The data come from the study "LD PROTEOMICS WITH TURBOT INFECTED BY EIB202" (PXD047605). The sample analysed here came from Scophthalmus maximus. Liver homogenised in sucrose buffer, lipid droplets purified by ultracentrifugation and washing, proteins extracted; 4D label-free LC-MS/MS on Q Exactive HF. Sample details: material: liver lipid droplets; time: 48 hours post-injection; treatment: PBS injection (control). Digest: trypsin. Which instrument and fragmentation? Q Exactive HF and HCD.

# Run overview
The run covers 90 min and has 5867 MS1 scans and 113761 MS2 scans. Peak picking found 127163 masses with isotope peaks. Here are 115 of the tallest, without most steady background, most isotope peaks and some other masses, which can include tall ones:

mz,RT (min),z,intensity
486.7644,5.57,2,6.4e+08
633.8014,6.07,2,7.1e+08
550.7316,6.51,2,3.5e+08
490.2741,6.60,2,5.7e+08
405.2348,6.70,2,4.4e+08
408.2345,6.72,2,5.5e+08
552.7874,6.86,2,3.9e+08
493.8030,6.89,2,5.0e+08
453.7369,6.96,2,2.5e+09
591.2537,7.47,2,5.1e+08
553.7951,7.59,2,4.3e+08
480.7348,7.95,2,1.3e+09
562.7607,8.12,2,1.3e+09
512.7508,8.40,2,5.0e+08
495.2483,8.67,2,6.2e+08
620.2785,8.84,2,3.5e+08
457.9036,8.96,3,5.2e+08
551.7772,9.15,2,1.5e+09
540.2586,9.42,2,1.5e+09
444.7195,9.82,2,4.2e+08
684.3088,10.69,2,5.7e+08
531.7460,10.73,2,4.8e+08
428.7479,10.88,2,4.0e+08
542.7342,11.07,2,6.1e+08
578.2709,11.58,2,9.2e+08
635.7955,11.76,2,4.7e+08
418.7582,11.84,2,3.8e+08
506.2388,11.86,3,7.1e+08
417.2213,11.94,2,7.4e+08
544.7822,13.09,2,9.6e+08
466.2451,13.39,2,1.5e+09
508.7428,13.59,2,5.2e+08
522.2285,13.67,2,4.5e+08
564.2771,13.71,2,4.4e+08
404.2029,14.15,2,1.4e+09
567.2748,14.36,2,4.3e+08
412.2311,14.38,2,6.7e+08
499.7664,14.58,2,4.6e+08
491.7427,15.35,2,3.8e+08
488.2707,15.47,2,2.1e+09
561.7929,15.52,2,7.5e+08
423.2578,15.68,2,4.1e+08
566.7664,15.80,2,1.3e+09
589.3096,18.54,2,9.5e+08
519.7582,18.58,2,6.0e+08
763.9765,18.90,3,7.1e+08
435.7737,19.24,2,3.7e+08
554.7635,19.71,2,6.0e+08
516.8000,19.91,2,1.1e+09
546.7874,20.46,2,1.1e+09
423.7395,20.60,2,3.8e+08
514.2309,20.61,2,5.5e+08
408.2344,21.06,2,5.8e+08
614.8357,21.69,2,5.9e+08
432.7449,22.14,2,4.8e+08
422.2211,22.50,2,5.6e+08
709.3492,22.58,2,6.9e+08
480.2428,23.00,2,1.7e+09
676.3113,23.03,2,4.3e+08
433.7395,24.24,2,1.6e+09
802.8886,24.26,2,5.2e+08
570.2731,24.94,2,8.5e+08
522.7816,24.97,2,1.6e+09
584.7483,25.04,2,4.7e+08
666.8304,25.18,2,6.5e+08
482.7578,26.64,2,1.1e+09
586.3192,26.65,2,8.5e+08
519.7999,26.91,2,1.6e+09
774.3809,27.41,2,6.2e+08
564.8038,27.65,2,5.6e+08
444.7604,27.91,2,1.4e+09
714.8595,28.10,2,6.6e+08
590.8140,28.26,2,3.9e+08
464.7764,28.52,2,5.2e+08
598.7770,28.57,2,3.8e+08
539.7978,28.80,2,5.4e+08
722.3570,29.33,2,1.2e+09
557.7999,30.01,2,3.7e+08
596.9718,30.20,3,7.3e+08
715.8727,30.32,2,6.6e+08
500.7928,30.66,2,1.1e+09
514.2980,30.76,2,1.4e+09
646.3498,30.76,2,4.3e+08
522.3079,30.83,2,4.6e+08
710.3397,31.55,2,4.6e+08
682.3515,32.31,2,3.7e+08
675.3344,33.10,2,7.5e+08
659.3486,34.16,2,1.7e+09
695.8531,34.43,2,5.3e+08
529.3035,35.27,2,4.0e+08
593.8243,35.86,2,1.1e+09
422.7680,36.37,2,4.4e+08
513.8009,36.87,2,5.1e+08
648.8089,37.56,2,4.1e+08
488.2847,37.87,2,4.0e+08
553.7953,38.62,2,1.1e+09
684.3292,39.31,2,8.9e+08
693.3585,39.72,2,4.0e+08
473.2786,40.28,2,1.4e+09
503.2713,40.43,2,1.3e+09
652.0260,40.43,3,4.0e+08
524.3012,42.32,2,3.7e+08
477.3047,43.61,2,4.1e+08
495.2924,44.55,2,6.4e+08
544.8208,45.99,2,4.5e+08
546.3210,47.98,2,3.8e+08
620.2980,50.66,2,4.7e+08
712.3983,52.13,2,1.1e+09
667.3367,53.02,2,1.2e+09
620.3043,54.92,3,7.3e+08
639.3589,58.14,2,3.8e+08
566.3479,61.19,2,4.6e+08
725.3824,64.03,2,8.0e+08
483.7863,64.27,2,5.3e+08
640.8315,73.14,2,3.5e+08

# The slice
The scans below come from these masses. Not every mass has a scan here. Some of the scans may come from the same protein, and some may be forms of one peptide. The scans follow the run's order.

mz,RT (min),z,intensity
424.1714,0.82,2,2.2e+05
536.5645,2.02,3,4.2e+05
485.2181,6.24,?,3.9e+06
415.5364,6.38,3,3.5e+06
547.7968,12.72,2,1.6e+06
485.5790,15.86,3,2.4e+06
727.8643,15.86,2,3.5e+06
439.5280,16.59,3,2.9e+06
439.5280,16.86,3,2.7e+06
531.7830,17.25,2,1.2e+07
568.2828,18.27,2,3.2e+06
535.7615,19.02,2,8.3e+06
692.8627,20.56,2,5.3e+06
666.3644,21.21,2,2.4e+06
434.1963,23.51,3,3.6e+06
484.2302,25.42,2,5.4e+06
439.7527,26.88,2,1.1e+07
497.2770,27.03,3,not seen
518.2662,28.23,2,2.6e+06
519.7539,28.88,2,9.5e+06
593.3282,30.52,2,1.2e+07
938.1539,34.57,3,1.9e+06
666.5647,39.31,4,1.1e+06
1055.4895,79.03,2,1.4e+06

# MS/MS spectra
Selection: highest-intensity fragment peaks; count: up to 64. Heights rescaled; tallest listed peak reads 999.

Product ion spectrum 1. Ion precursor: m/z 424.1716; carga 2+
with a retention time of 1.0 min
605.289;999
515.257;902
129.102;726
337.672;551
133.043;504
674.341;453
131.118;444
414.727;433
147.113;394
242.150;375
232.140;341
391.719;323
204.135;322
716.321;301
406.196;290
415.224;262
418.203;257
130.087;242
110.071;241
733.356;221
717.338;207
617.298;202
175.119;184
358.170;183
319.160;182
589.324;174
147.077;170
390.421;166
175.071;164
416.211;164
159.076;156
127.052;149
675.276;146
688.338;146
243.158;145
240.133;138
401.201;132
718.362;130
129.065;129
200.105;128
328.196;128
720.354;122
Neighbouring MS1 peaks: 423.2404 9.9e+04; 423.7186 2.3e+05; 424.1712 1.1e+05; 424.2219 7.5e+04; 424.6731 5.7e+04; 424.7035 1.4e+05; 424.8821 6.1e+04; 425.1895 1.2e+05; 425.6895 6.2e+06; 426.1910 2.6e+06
Proposed sequence: GDC[+57.0215]PADGR (prob. 90%)
Protein: RRM domain-containing protein (F2P81_021216, A0A6A4S1R1)
Ion assignments: imm C(cam) (133.043), y1 (175.119), y2 (232.140), y4 (418.203), y5 (515.257)

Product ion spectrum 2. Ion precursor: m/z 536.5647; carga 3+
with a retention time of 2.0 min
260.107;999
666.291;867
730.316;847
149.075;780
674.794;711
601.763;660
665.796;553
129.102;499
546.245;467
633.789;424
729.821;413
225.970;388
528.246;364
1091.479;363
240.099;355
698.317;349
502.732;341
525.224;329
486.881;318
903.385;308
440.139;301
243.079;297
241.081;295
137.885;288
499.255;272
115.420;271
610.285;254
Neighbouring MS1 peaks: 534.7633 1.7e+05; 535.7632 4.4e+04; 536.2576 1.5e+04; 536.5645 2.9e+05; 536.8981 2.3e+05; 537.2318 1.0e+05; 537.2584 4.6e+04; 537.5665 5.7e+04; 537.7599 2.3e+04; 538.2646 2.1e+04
Proposed sequence: MQEQSTQM[+15.9949]EHQSK (prob. 90%)
Protein: ATPase family AAA domain containing 3A (ATAD3A, A0A8D3C001)
Ion assignments: y1-18 (129.102), b2-17 (243.079), b2 (260.107), y4 (499.255), y8^2+ (502.732), y9^2+ (546.245), y10-17^2+ (601.763), y5-18 (610.285), y11-18^2+ (665.796), y11-17^2+ (666.291), y11^2+ (674.794), y12-18^2+ (729.821), y12-17^2+ (730.316), y7 (903.385), y9 (1091.479)

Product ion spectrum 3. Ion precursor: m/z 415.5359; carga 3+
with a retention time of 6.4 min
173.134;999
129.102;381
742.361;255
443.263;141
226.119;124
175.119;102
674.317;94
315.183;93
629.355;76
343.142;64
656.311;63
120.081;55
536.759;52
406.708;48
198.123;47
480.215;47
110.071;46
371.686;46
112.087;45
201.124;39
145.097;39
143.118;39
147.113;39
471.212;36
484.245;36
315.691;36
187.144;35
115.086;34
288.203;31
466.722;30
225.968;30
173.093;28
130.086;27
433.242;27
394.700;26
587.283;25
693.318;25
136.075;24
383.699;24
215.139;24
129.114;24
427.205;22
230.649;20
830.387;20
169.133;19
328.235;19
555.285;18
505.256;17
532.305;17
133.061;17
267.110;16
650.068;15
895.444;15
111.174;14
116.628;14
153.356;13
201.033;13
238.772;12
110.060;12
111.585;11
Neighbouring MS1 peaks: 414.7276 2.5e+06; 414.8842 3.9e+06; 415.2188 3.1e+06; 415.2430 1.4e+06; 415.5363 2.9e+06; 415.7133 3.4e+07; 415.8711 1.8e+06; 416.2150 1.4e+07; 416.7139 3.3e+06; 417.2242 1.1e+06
Proposed sequence: ATIEHEM[+15.9949]ELR (prob. 90%)
Protein: ATPase family AAA domain containing 3A (ATAD3A, A0A8D3C001)
Ion assignments: imm H (110.071), imm R-17 (112.087), imm R (129.114), a2 (145.097), b2 (173.093), y1 (175.119), y2 (288.203), y7-18^2+ (471.212), y7^2+ (480.215), y8^2+ (536.759), y9-64^2+ (555.285), y9^2+ (587.283), y5 (693.318), y6 (830.387)

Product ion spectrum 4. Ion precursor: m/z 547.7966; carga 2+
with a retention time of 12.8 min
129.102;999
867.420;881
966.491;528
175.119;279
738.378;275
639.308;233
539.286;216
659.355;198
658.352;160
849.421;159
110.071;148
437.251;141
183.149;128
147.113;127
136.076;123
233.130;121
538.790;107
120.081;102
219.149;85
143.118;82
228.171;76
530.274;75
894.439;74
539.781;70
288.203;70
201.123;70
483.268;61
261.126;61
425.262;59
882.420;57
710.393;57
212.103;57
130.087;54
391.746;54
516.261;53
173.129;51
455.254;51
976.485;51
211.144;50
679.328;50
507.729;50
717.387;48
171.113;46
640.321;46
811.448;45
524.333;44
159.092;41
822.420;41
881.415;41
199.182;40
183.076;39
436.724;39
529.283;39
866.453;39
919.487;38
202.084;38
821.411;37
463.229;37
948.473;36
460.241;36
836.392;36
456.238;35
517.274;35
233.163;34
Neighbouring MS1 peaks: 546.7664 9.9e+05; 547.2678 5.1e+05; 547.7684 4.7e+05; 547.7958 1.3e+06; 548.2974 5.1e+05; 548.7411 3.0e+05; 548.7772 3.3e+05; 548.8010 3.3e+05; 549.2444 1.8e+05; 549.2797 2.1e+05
Proposed sequence: KVEVSDYVR (prob. 99%)
Protein: peptidylprolyl isomerase (fkbp9, A0A8D3BT89)
Ion assignments: imm Y (136.076), y1 (175.119), b2-17 (211.144), b2 (228.171), y3 (437.251), precursor-18^2+ (538.790), precursor-17^2+ (539.286), y5 (639.308), y6 (738.378), b7 (821.411), y7 (867.420), y8-18 (948.473), y8 (966.491)

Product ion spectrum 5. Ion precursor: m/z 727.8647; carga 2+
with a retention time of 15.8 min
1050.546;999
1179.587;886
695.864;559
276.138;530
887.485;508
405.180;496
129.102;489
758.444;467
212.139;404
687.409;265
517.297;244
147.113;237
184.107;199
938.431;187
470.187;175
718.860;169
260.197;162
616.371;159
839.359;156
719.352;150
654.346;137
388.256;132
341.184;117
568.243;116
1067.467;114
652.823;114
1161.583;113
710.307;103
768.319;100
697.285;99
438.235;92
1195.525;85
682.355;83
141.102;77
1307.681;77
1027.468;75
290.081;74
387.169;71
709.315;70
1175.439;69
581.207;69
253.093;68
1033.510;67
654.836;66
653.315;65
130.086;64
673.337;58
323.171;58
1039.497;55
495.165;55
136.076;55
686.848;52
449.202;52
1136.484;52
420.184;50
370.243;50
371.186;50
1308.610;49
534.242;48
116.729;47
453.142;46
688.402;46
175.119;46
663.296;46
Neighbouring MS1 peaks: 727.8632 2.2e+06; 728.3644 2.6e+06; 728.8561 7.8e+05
Proposed sequence: M[+15.9949]KEYEAAVEQLK (prob. 99%)
Protein: ATPase family AAA domain containing 3A (ATAD3A, A0A8D3C001)
Ion assignments: y1-18 (129.102), y1-17 (130.086), imm Y (136.076), y1 (147.113), b2-64 (212.139), y2 (260.197), b2 (276.138), b3-64 (341.184), y3-18 (370.243), b3-18 (387.169), y3 (388.256), b3 (405.180), b7^2+ (420.184), y4 (517.297), b9^2+ (534.242), b4 (568.243), y5 (616.371), y11^2+ (654.346), y6 (687.409), precursor-64^2+ (695.864), b5 (697.285), precursor-18^2+ (718.860), precursor-17^2+ (719.352), y7 (758.444), b6 (768.319), b7 (839.359), y8 (887.485), b8 (938.431), y9-17 (1033.510), y9 (1050.546), b9 (1067.467), y10-18 (1161.583), y10 (1179.587), b10 (1195.525), y11 (1307.681), b11 (1308.610)

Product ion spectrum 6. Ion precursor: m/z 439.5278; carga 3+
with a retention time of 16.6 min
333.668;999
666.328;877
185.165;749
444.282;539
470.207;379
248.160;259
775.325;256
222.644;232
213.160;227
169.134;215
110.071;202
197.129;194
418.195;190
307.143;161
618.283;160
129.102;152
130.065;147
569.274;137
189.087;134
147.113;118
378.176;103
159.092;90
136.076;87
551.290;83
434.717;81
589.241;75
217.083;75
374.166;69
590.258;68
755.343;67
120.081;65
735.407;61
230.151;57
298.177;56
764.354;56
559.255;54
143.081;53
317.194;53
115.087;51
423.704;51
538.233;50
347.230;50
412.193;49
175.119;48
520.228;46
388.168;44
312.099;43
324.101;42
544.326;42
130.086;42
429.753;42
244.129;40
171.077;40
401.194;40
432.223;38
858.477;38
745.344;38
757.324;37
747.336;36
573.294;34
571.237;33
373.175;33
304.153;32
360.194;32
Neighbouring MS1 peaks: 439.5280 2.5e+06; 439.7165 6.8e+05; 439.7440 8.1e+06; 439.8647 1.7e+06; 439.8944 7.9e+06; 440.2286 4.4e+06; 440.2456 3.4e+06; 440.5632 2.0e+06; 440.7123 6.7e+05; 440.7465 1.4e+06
Proposed sequence: M[+15.9949]DWLHGEDAAR (prob. 90%)
Protein: ATPase family AAA domain containing 3A (ATAD3A, A0A8D3C001)
Ion assignments: imm H (110.071), imm W (159.092), y1 (175.119), y3 (317.194), y7^2+ (378.176), precursor-64^3+ (418.195), y4 (432.223), y8^2+ (434.717), y6 (618.283), y7 (755.343)
Likely interfering peptide: SEDKEWVPVTK (3+), giving y1 (147.113), b2 (217.083), y2 (248.160), y3 (347.230), y4 (444.282), b6 (775.325), y7 (858.477)

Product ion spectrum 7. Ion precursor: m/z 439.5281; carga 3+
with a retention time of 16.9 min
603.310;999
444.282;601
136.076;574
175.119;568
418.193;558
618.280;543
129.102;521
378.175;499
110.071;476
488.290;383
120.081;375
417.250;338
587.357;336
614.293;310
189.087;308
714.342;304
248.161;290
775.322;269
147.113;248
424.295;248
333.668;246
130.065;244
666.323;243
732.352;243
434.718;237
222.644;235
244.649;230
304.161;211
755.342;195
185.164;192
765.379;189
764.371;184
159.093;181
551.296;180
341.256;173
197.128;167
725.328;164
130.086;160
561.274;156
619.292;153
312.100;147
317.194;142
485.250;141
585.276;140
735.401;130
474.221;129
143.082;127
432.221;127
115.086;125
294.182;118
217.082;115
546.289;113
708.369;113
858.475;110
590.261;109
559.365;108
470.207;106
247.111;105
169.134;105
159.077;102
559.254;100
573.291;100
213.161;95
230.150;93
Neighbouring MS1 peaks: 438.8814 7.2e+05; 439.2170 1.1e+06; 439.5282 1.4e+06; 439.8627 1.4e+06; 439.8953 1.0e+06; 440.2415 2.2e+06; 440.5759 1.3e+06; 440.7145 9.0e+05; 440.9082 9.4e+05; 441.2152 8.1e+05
Same precursor as scan 6 and at about the same time. The peaks in common include that scan's y1, y3, y4, y6, y7, y7^2+ and y8^2+.
Proposed sequence: M[+15.9949]DWLHGEDAAR (prob. 99%)
Protein: ATPase family AAA domain containing 3A (ATAD3A, A0A8D3C001)
Ion assignments: imm H (110.071), imm W (159.093), y1 (175.119), y3 (317.194), y7^2+ (378.175), precursor-64^3+ (418.193), y4 (432.221), y8^2+ (434.718), y10^2+ (585.276), y6 (618.280), y7 (755.342)

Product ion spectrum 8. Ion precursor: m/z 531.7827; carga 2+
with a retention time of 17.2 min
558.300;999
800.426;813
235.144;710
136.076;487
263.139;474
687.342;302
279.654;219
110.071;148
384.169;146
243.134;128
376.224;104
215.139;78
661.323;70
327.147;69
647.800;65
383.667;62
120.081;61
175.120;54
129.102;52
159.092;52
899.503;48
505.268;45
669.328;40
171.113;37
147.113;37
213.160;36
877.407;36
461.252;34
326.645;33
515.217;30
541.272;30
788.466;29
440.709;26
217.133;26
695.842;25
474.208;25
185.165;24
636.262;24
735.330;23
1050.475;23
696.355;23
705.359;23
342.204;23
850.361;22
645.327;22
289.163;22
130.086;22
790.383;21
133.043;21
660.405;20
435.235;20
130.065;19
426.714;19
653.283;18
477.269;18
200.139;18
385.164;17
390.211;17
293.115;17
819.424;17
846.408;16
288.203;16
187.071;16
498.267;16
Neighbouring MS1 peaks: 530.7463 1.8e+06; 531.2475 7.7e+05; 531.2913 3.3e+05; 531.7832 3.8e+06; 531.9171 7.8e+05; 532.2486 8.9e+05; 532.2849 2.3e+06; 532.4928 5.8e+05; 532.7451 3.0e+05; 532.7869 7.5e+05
Proposed sequence: YVLEPATGGR (prob. 99%)
Protein: ATPase family AAA domain containing 3A (ATAD3A, A0A8D3C001)
Ion assignments: imm Y (136.076), y1 (175.120), VL-28 internal (185.165), VL internal (213.160), LE-28 internal (215.139), a2 (235.144), LE internal (243.134), b2 (263.139), y6^2+ (279.654), y3 (289.163), VLE internal (342.204), b3 (376.224), y4 (390.211), y5 (461.252), a4 (477.269), b4 (505.268), y6-17 (541.272), y6 (558.300), y7-18 (669.328), y7 (687.342), y8 (800.426), y9 (899.503)

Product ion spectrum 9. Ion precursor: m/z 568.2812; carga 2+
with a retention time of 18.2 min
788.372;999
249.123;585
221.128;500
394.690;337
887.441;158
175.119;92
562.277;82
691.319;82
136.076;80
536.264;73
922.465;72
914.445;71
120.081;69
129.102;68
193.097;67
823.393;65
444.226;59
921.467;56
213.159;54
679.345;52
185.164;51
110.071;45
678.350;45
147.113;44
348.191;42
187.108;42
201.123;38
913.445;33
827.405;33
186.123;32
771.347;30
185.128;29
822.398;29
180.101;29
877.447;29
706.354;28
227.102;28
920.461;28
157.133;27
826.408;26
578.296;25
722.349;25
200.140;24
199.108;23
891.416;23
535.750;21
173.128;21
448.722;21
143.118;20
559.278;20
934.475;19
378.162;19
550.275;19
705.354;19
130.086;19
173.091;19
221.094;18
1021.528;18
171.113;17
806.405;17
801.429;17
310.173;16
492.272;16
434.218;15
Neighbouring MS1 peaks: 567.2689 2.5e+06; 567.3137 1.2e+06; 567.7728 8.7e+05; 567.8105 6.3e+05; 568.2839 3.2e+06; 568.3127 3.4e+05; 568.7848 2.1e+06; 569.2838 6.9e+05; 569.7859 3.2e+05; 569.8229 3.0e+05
Proposed sequence: TFVPEQC[+57.0215]VR (prob. 99%)
Protein: peptidylprolyl isomerase (fkbp9, A0A8D3BT89)
Ion assignments: imm F (120.081), y1 (175.119), PE-28 internal (199.108), a2 (221.128), PE internal (227.102), b2 (249.123), b3 (348.191), y6^2+ (394.690), y3 (434.218), y7^2+ (444.226), precursor-18^2+ (559.278), y4 (562.277), y5 (691.319), y6-17 (771.347), y6 (788.372), y7 (887.441)

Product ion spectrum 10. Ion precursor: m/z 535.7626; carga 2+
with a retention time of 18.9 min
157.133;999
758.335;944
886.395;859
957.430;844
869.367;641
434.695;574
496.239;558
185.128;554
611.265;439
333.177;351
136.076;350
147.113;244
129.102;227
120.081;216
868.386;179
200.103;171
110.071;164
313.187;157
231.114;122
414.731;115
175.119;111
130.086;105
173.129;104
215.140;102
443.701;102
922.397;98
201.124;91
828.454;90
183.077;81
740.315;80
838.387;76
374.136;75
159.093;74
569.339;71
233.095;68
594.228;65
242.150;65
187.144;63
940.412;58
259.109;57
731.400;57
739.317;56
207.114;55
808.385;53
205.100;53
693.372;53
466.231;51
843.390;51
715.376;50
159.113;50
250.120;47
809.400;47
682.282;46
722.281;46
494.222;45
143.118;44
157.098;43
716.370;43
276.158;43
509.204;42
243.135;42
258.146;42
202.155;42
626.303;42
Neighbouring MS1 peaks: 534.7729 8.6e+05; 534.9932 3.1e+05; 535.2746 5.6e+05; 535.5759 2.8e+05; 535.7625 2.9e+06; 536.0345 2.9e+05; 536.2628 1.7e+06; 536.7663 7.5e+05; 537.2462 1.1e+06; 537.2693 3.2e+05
Proposed sequence: LAQFDYGEK (prob. 99%)
Protein: ATPase family AAA domain containing 3A (ATAD3A, A0A8D3C001)
Ion assignments: imm F (120.081), y1-18 (129.102), y1-17 (130.086), imm Y (136.076), y1 (147.113), a2 (157.133), b2 (185.128), AQ internal (200.103), y2-18 (258.146), y2 (276.158), b3 (313.187), y3 (333.177), y7-18^2+ (434.695), y7^2+ (443.701), y4 (496.239), y5 (611.265), y6 (758.335), y7-18 (868.386), y7-17 (869.367), y7 (886.395), y8-17 (940.412), y8 (957.430)

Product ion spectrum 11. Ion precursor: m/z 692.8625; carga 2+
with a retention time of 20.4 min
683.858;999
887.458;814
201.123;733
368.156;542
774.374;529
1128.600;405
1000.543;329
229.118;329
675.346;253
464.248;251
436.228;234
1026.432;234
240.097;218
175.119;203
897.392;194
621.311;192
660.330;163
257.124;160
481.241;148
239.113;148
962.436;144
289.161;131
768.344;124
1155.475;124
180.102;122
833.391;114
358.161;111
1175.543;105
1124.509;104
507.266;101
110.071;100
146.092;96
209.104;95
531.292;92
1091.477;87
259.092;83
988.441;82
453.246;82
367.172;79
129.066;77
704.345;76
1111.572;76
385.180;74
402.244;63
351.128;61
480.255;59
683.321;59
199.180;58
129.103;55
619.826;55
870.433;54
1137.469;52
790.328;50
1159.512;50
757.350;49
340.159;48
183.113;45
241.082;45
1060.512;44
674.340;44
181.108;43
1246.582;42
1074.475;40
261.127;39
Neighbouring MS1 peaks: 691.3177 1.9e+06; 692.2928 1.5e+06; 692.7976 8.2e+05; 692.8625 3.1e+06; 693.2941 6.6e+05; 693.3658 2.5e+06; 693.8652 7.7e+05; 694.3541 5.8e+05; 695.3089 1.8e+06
Proposed sequence: QQQILNEENLR (prob. 99%)
Protein: ATPase family AAA domain containing 3A (ATAD3A, A0A8D3C001)
Ion assignments: y1 (175.119), b2-18 (239.113), b2-17 (240.097), EE-18 internal (241.082), b2 (257.124), EE internal (259.092), b3-18 (367.172), b3-17 (368.156), b3 (385.180), y3 (402.244), b4-18 (480.255), b4-17 (481.241), y4 (531.292), y10-18^2+ (619.826), y5 (660.330), precursor-18^2+ (683.858), y6-17 (757.350), y6 (774.374), y7-17 (870.433), y7 (887.458), y8 (1000.543), y9-17 (1111.572), y9 (1128.600)
Likely interfering peptide: DLEEEM[+15.9949]NAFNR (2+), giving b2 (229.118), y2 (289.161), b3 (358.161), y3 (436.228), y4 (507.266), y5 (621.311), y6 (768.344), y7 (897.392), y8 (1026.432), y9 (1155.475)

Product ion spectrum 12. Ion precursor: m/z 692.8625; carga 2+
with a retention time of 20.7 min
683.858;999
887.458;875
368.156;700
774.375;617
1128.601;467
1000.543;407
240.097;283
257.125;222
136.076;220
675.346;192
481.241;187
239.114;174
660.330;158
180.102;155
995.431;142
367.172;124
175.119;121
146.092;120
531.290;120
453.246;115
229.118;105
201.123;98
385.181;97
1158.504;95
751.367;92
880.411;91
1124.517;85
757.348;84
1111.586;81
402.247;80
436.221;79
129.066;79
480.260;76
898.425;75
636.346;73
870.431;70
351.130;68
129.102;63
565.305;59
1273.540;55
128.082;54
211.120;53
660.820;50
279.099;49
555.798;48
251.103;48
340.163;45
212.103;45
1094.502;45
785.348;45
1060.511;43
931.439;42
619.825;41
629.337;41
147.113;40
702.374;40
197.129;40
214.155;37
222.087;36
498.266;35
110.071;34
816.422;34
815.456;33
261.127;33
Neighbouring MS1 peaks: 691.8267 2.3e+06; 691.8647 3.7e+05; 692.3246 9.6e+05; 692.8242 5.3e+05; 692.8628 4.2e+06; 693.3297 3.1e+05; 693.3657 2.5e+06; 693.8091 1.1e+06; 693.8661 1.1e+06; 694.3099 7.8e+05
The same precursor as scan 11 and at about the same time. The peaks in common include that scan's y1, y3, y4, y5, y6, y7, y8 and y9.
Proposed sequence: QQQILNEENLR (prob. 99%)
Protein: ATPase family AAA domain containing 3A (ATAD3A, A0A8D3C001)
Ion assignments: y1 (175.119), b2-18 (239.114), b2-17 (240.097), b2 (257.125), b3-18 (367.172), b3-17 (368.156), b3 (385.181), y3 (402.247), b4-18 (480.260), b4-17 (481.241), b4 (498.266), y4 (531.290), y9-18^2+ (555.798), y10-18^2+ (619.825), y5 (660.330), precursor-18^2+ (683.858), y6-17 (757.348), y6 (774.375), y7-17 (870.431), y7 (887.458), y8 (1000.543), y9 (1128.601)

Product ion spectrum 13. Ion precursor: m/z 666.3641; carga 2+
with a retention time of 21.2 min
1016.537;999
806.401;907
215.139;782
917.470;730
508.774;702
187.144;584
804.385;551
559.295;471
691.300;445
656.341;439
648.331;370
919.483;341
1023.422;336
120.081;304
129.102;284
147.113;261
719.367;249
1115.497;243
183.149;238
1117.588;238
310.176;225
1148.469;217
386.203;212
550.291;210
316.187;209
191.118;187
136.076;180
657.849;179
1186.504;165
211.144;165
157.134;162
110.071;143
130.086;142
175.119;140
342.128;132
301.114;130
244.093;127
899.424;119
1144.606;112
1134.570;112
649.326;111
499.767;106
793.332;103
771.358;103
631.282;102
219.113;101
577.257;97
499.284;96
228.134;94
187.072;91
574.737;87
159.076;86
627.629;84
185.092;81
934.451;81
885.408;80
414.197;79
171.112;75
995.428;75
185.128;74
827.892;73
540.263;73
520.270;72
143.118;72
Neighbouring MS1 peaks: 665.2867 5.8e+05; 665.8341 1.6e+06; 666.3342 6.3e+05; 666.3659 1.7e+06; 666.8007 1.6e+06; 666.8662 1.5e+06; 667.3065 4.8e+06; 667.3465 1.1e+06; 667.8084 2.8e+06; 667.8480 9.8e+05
Proposed sequence: TLTPLSAGATASGGK (prob. 99%)
Protein: ATPase family AAA domain containing 3A (ATAD3A, A0A8D3C001)
Ion assignments: y1-18 (129.102), y1-17 (130.086), y1 (147.113), SA internal (159.076), PL-28 internal (183.149), a2 (187.144), PL internal (211.144), b2 (215.139), b3 (316.187), y12-18^2+ (499.767), y12^2+ (508.774), y6 (520.270), y13-18^2+ (550.291), y13^2+ (559.295), y8 (648.331), precursor-17^2+ (657.849), y9 (719.367), y10 (806.401), y11 (919.483), y12 (1016.537), y13 (1117.588)
Likely interfering peptide: GEGGILINSEGER (2+), giving y1 (175.119), b2 (187.072), b3 (244.093), b4 (301.114), b5 (414.197), y5 (577.257), y6 (691.300), y7 (804.385), y8 (917.470)

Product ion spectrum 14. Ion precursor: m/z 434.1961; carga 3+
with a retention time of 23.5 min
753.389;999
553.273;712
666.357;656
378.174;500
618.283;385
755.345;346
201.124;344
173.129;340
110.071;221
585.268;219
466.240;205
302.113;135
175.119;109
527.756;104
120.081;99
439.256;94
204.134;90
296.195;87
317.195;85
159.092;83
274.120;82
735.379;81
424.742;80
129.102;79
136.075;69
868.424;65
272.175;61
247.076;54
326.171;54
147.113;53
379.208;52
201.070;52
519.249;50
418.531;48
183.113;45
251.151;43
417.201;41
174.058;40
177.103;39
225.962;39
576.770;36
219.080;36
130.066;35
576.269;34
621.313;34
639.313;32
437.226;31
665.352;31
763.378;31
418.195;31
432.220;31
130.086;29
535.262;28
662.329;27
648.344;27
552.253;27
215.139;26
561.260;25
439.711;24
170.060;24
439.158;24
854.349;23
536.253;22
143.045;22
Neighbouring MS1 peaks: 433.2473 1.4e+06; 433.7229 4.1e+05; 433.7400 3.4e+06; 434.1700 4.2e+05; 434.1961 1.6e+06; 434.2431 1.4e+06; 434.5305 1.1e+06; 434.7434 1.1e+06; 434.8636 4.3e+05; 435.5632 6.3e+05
Compared with scan 6, the neutral mass is about 16.00 Da lighter. Shared peaks include scan 6's y1, y3, y4, y6, y7 and y7^2+.
Proposed sequence: MDWLHGEDAAR (prob. 99%)
Protein: ATPase family AAA domain containing 3A (ATAD3A, A0A8D3C001)
Ion assignments: imm H (110.071), imm W (159.092), y1 (175.119), a2 (219.080), b2 (247.076), y3 (317.195), y7^2+ (378.174), y4 (432.220), WLH internal (437.226), HGED internal (439.158), y9-17^2+ (519.249), y9^2+ (527.756), DWLH internal (552.253), y5 (561.260), y10-18^2+ (576.269), y10-18^2+ isotope (576.770), y10^2+ (585.268), y6 (618.283), y7 (755.345), y8 (868.424)

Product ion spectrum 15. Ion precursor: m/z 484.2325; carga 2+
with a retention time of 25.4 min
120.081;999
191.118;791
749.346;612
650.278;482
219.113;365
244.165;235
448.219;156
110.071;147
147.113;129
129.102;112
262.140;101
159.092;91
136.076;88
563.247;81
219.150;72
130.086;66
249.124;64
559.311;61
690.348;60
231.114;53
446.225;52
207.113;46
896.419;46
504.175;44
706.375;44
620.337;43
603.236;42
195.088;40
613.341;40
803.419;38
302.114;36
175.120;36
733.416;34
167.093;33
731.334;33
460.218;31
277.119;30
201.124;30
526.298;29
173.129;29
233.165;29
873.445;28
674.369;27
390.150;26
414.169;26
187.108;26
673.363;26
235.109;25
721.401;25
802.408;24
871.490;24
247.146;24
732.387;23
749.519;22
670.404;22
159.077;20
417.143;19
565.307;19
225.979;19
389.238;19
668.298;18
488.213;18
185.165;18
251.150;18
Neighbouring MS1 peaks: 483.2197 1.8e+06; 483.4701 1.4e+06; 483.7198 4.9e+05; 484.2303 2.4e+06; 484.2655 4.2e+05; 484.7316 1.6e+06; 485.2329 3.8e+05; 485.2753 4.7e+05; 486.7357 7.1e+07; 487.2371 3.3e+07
Proposed sequence: AFVSDWDK (prob. 90%)
Protein: ATPase family AAA domain containing 3A (ATAD3A, A0A8D3C001)
Ion assignments: imm F (120.081), y1-18 (129.102), y1-17 (130.086), y1 (147.113), imm W (159.092), VS internal (187.108), a2 (191.118), b2 (219.113), FV-28 internal (219.150), FV internal (247.146), y2 (262.140), DW internal (302.114), DWD internal (417.143), y3 (448.219), VSDW internal (488.213), SDWD internal (504.175), y4 (563.247), y5 (650.278), y6-18 (731.334), y6 (749.346), y7 (896.419)
Likely interfering peptide: SC[+57.0215]GHPGDAQFAEFHLEK (4+), giving y3 (389.238), y4 (526.298), y5 (673.363), y6 (802.408), y7 (873.445)

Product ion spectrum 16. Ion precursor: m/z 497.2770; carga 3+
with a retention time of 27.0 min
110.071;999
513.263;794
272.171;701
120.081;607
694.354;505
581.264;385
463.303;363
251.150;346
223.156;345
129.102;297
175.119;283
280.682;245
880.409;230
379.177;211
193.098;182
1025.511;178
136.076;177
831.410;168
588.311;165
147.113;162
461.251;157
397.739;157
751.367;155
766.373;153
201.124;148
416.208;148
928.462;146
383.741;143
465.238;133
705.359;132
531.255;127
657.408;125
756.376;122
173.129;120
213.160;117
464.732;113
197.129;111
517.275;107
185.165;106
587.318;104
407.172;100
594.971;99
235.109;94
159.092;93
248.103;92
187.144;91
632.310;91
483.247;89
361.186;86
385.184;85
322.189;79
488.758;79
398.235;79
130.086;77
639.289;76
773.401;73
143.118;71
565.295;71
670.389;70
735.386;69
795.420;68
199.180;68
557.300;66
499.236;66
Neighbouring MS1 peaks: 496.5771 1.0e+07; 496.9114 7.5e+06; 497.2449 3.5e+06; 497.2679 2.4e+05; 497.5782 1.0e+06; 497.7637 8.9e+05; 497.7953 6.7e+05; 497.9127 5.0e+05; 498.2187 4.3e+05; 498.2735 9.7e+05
Proposed sequence: HLVIPPHLGYGER via the M+2 peak (prob. 99%)
Protein: peptidylprolyl isomerase (fkbp9, A0A8D3BT89)
Ion assignments: imm H (110.071), imm Y (136.076), y1 (175.119), LV-28 internal (185.165), LV internal (213.160), a2 (223.156), b2 (251.150), b5^2+ (280.682), y3 (361.186), b7^2+ (397.739), y7^2+ (416.208), b4 (463.303), y8^2+ (464.732), y9^2+ (513.263), y5 (581.264), b6 (657.408), y6 (694.354), y7 (831.410), y8 (928.462), y9 (1025.511)

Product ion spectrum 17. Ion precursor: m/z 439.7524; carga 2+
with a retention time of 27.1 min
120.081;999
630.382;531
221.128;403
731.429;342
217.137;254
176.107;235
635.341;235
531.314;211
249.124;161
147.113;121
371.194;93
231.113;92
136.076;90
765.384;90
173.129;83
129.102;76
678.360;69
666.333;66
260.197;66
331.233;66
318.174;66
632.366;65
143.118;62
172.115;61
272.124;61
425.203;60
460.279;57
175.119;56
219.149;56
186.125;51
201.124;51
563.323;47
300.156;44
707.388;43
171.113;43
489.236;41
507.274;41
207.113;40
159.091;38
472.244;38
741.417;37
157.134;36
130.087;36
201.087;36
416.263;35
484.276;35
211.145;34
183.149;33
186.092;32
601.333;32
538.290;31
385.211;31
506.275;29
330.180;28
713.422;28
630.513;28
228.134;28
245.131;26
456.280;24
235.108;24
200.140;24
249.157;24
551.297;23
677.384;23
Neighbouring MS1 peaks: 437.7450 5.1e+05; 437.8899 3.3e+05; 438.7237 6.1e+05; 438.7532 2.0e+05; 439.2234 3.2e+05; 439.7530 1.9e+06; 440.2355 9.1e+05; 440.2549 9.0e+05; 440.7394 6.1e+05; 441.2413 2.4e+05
Proposed sequence: FTVAEAIK (prob. 99%)
Protein: ATPase family AAA domain containing 3A (ATAD3A, A0A8D3C001)
Ion assignments: imm F (120.081), y1-18 (129.102), y1-17 (130.087), VA-28 internal (143.118), y1 (147.113), VA internal (171.113), TV-28 internal (173.129), AE internal (201.087), TV internal (201.124), a2 (221.128), b2-18 (231.113), b2 (249.124), y2 (260.197), AEA internal (272.124), VAE internal (300.156), b3-18 (330.180), y3 (331.233), VAEA internal (371.194), AEAI internal (385.211), y4 (460.279), y5 (531.314), y6 (630.382), y7-18 (713.422), y7 (731.429)

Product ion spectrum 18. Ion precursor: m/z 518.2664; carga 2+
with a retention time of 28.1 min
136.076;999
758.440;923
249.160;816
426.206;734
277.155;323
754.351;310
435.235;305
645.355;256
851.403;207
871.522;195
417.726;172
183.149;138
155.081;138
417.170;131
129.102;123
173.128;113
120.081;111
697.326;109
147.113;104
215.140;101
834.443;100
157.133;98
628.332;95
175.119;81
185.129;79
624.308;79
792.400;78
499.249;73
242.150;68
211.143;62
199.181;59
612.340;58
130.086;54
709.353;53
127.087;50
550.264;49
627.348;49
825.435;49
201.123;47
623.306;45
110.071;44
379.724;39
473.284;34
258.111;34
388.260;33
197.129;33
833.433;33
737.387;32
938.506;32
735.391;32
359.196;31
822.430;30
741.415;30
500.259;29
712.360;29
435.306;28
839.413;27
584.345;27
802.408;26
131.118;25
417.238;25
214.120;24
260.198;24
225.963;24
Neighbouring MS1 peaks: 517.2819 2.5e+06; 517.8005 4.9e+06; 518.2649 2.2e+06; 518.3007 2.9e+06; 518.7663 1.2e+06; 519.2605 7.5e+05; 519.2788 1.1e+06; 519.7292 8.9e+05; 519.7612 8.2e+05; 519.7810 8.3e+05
Proposed sequence: LAPGFDPYR (prob. 99%)
Protein: peptidylprolyl isomerase (fkbp9, A0A8D3BT89)
Ion assignments: imm F (120.081), imm Y (136.076), a2 (157.133), y1 (175.119), b2 (185.129), y7^2+ (426.206), y3 (435.235), y4 (550.264), y5 (697.326), y6 (754.351), y7 (851.403)

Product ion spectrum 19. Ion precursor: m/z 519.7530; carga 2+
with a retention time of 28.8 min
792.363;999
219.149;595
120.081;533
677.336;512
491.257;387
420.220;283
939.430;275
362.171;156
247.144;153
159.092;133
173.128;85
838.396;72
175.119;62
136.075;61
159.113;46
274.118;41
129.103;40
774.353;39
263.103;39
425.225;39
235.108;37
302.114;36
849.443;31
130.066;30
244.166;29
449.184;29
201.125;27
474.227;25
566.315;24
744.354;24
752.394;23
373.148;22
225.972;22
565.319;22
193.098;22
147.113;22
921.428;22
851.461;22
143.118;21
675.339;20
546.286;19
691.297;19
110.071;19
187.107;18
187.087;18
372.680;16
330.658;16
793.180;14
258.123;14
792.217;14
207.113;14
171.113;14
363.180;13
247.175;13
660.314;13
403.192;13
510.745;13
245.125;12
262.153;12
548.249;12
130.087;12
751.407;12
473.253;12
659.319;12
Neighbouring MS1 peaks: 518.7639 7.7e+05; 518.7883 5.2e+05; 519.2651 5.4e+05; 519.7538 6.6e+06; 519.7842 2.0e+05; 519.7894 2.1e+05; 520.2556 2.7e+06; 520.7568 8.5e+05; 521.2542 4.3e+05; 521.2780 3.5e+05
Proposed sequence: VFDWAGTSR (prob. 99%)
Protein: ATPase family AAA domain containing 3A (ATAD3A, A0A8D3C001)
Ion assignments: imm F (120.081), imm W (159.092), y1 (175.119), a2 (219.149), FD-28 internal (235.108), y2-17 (245.125), b2 (247.144), WA internal (258.123), y2 (262.153), FD internal (263.103), DW-28 internal (274.118), DW internal (302.114), y6-17^2+ (330.658), b3 (362.171), DWA internal (373.148), y4-17 (403.192), y4 (420.220), FDW internal (449.184), y5-17 (474.227), y5 (491.257), precursor-18^2+ (510.745), b4 (548.249), y6-18 (659.319), y6-17 (660.314), y6 (677.336), y7-18 (774.353), y7 (792.363), y8-18 (921.428), y8 (939.430)

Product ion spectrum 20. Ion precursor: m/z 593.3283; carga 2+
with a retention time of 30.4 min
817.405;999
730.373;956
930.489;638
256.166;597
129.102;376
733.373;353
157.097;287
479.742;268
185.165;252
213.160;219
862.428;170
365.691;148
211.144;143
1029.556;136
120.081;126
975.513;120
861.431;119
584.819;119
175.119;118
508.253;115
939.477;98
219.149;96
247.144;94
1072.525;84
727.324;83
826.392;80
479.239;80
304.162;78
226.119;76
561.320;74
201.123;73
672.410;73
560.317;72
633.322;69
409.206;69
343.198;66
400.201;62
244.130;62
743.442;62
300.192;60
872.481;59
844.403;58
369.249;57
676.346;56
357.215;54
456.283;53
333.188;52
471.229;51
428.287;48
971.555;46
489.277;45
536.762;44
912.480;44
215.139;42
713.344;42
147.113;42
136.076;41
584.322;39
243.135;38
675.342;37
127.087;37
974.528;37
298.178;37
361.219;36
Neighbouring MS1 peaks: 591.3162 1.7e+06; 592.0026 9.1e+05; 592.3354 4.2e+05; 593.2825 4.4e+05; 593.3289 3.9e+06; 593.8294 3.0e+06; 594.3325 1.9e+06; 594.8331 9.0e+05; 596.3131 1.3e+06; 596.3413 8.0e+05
Proposed sequence: GVVLSPSLEER (prob. 99%)
Protein: ATPase family AAA domain containing 3A (ATAD3A, A0A8D3C001)
Ion assignments: a2 (129.102), b2 (157.097), y1 (175.119), VL-28 internal (185.165), LS internal (201.123), VL internal (213.160), LE-28 internal (215.139), LE internal (243.135), b3 (256.166), LSP internal (298.178), VLS internal (300.192), y2 (304.162), y6^2+ (365.691), b4 (369.249), y7-18^2+ (400.201), y7^2+ (409.206), a5 (428.287), b5 (456.283), precursor-18^2+ (584.322), precursor-17^2+ (584.819), y5 (633.322), y6-17 (713.344), y6 (730.373), y7 (817.405), y8-18 (912.480), y8 (930.489), y9 (1029.556)

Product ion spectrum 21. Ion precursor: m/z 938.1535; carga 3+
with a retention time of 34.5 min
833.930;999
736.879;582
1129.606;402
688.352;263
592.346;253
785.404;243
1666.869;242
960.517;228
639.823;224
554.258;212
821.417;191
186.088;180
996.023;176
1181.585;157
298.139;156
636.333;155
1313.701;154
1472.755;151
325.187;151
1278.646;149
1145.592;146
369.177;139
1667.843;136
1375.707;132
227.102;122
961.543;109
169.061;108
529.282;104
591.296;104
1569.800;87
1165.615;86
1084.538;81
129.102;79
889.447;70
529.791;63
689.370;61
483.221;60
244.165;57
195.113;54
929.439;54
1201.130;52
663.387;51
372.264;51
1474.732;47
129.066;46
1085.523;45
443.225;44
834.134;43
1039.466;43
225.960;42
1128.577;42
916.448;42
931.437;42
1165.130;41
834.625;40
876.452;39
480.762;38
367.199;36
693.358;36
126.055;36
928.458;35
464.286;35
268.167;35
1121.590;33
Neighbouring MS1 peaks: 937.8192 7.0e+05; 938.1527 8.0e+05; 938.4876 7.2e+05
Proposed sequence: GQPEAAPGLPVQPPPPPPPAGGSGGGGDKPK via the M+1 peak (prob. 90%)
Protein: ATPase family AAA domain containing 3A (ATAD3A, A0A8D3C001)
Ion assignments: AG internal (129.066), y1-18 (129.102), b2-17 (169.061), b2 (186.088), PP internal (195.113), PE internal (227.102), y2 (244.165), PGL internal (268.167), PEA internal (298.139), PVQ internal (325.187), PEAA internal (369.177), y3 (372.264), PGLPV internal (464.286), b5 (483.221), b6 (554.258), y14^2+ (591.296), PGLPVQ internal (592.346), y15^2+ (639.823), y16^2+ (688.352), y17^2+ (736.879), y18^2+ (785.404), b9 (821.417), y19^2+ (833.930), y20-17^2+ (889.447), y11 (916.448), y22^2+ (996.023), y13 (1084.538), b12-17 (1128.577), y25^2+ (1129.606), b12 (1145.592), y26^2+ (1165.130), y14 (1181.585), y15 (1278.646), y29^2+ (1313.701), y16 (1375.707), y17 (1472.755), y18 (1569.800), y19 (1666.869)

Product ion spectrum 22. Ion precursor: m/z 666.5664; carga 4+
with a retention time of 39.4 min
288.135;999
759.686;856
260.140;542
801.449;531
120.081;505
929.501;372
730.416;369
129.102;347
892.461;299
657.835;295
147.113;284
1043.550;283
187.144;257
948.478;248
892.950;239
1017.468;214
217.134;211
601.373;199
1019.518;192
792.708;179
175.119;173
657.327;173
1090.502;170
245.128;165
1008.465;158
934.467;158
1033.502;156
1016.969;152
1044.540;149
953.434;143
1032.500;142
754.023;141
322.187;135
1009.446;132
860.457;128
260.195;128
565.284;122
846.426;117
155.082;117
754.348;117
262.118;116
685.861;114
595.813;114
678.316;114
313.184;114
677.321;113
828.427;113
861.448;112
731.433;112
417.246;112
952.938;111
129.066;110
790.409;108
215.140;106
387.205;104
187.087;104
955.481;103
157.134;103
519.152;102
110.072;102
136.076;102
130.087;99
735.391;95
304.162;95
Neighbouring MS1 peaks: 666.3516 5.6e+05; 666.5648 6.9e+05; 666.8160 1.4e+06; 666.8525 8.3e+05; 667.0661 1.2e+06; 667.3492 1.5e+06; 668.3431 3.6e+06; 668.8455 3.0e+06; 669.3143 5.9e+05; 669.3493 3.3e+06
Proposed sequence: TWVPFQDQC[+57.0215]YHFVHGEEDKIK (prob. 90%)
Protein: RRM domain-containing protein (F2P81_021216, A0A6A4S1R1)
Ion assignments: imm H (110.072), imm F (120.081), y1-18 (129.102), y1-17 (130.087), imm Y (136.076), y1 (147.113), a2 (260.140), y2 (260.195), b2 (288.135), b3 (387.205), y16^3+ (678.316), y18^3+ (759.686), y19^3+ (792.708), y15^2+ (952.938), y15^2+ isotope (953.434), y8 (955.481), y16-17^2+ (1008.465), y16^2+ (1016.969), y16^2+ isotope (1017.468), y17^2+ (1090.502)
Likely interfering peptide: AAFNQAEALIER (2+), giving y1 (175.119), y2 (304.162), y3 (417.246), y6 (730.416), y7 (801.449), y8 (929.501), y9 (1043.550)

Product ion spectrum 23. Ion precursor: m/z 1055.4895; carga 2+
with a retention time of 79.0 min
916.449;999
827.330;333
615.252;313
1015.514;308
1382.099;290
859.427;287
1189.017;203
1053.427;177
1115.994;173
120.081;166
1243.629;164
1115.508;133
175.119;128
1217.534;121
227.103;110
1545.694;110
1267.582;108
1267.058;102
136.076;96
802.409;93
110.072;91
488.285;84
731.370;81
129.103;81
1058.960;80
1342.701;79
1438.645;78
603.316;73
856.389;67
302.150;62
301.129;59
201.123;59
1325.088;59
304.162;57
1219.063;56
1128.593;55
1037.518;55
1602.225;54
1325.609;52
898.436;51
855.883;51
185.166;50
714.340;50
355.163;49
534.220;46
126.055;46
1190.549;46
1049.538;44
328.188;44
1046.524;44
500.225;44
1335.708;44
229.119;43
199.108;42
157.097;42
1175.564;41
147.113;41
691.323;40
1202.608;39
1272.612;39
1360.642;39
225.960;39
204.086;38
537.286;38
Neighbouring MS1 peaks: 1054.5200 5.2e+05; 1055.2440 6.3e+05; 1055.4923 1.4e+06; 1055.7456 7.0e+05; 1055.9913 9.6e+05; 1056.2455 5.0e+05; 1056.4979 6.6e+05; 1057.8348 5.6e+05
Proposed sequence: unidentified

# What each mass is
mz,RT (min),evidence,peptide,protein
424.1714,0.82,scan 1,GDC[+57.0215]PADGR,RRM domain-containing protein (A0A6A4S1R1)
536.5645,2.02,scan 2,MQEQSTQM[+15.9949]EHQSK,ATAD3A
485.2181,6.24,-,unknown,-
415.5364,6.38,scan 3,ATIEHEM[+15.9949]ELR,ATAD3A
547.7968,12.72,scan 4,KVEVSDYVR,fkbp9
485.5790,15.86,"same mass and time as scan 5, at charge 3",M[+15.9949]KEYEAAVEQLK,ATAD3A
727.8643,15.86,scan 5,M[+15.9949]KEYEAAVEQLK,ATAD3A
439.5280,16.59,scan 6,M[+15.9949]DWLHGEDAAR,ATAD3A
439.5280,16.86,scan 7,M[+15.9949]DWLHGEDAAR,ATAD3A
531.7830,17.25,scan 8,YVLEPATGGR,ATAD3A
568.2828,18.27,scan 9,TFVPEQC[+57.0215]VR,fkbp9
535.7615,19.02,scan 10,LAQFDYGEK,ATAD3A
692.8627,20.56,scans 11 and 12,QQQILNEENLR,ATAD3A
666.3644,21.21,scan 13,TLTPLSAGATASGGK,ATAD3A
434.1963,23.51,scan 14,MDWLHGEDAAR,ATAD3A
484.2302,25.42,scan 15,AFVSDWDK,ATAD3A
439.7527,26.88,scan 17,FTVAEAIK,ATAD3A
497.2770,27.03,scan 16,HLVIPPHLGYGER via the M+2 peak,fkbp9
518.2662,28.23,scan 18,LAPGFDPYR,fkbp9
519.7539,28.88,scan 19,VFDWAGTSR,ATAD3A
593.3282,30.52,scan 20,GVVLSPSLEER,ATAD3A
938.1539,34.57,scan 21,GQPEAAPGLPVQPPPPPPPAGGSGGGGDKPK via the M+1 peak,ATAD3A
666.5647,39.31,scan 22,TWVPFQDQC[+57.0215]YHFVHGEEDKIK,RRM domain-containing protein (A0A6A4S1R1)
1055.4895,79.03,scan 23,unknown,-

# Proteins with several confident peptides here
- Scans 1 and 22: 2 peptides of RRM domain-containing protein (F2P81_021216, A0A6A4S1R1). These scans cover residues 268-296 of its 421 residues.
- Scans 2, 3, 5, 6, 7, 8, 10, 11, 12, 13, 14, 15, 17, 19, 20 and 21: 13 peptides of ATPase family AAA domain containing 3A (ATAD3A, A0A8D3C001). These scans cover residues 10-40, 76-100, 143-153, 168-177, 235-242, 287-294, 313-323, 391-399, 488-497, 502-510 and 565-590 of its 778 residues.
- Scans 4, 9, 16 and 18: 4 peptides of peptidylprolyl isomerase (fkbp9, A0A8D3BT89). These scans cover residues 52-60, 173-181, 455-467 and 540-548 of its 583 residues.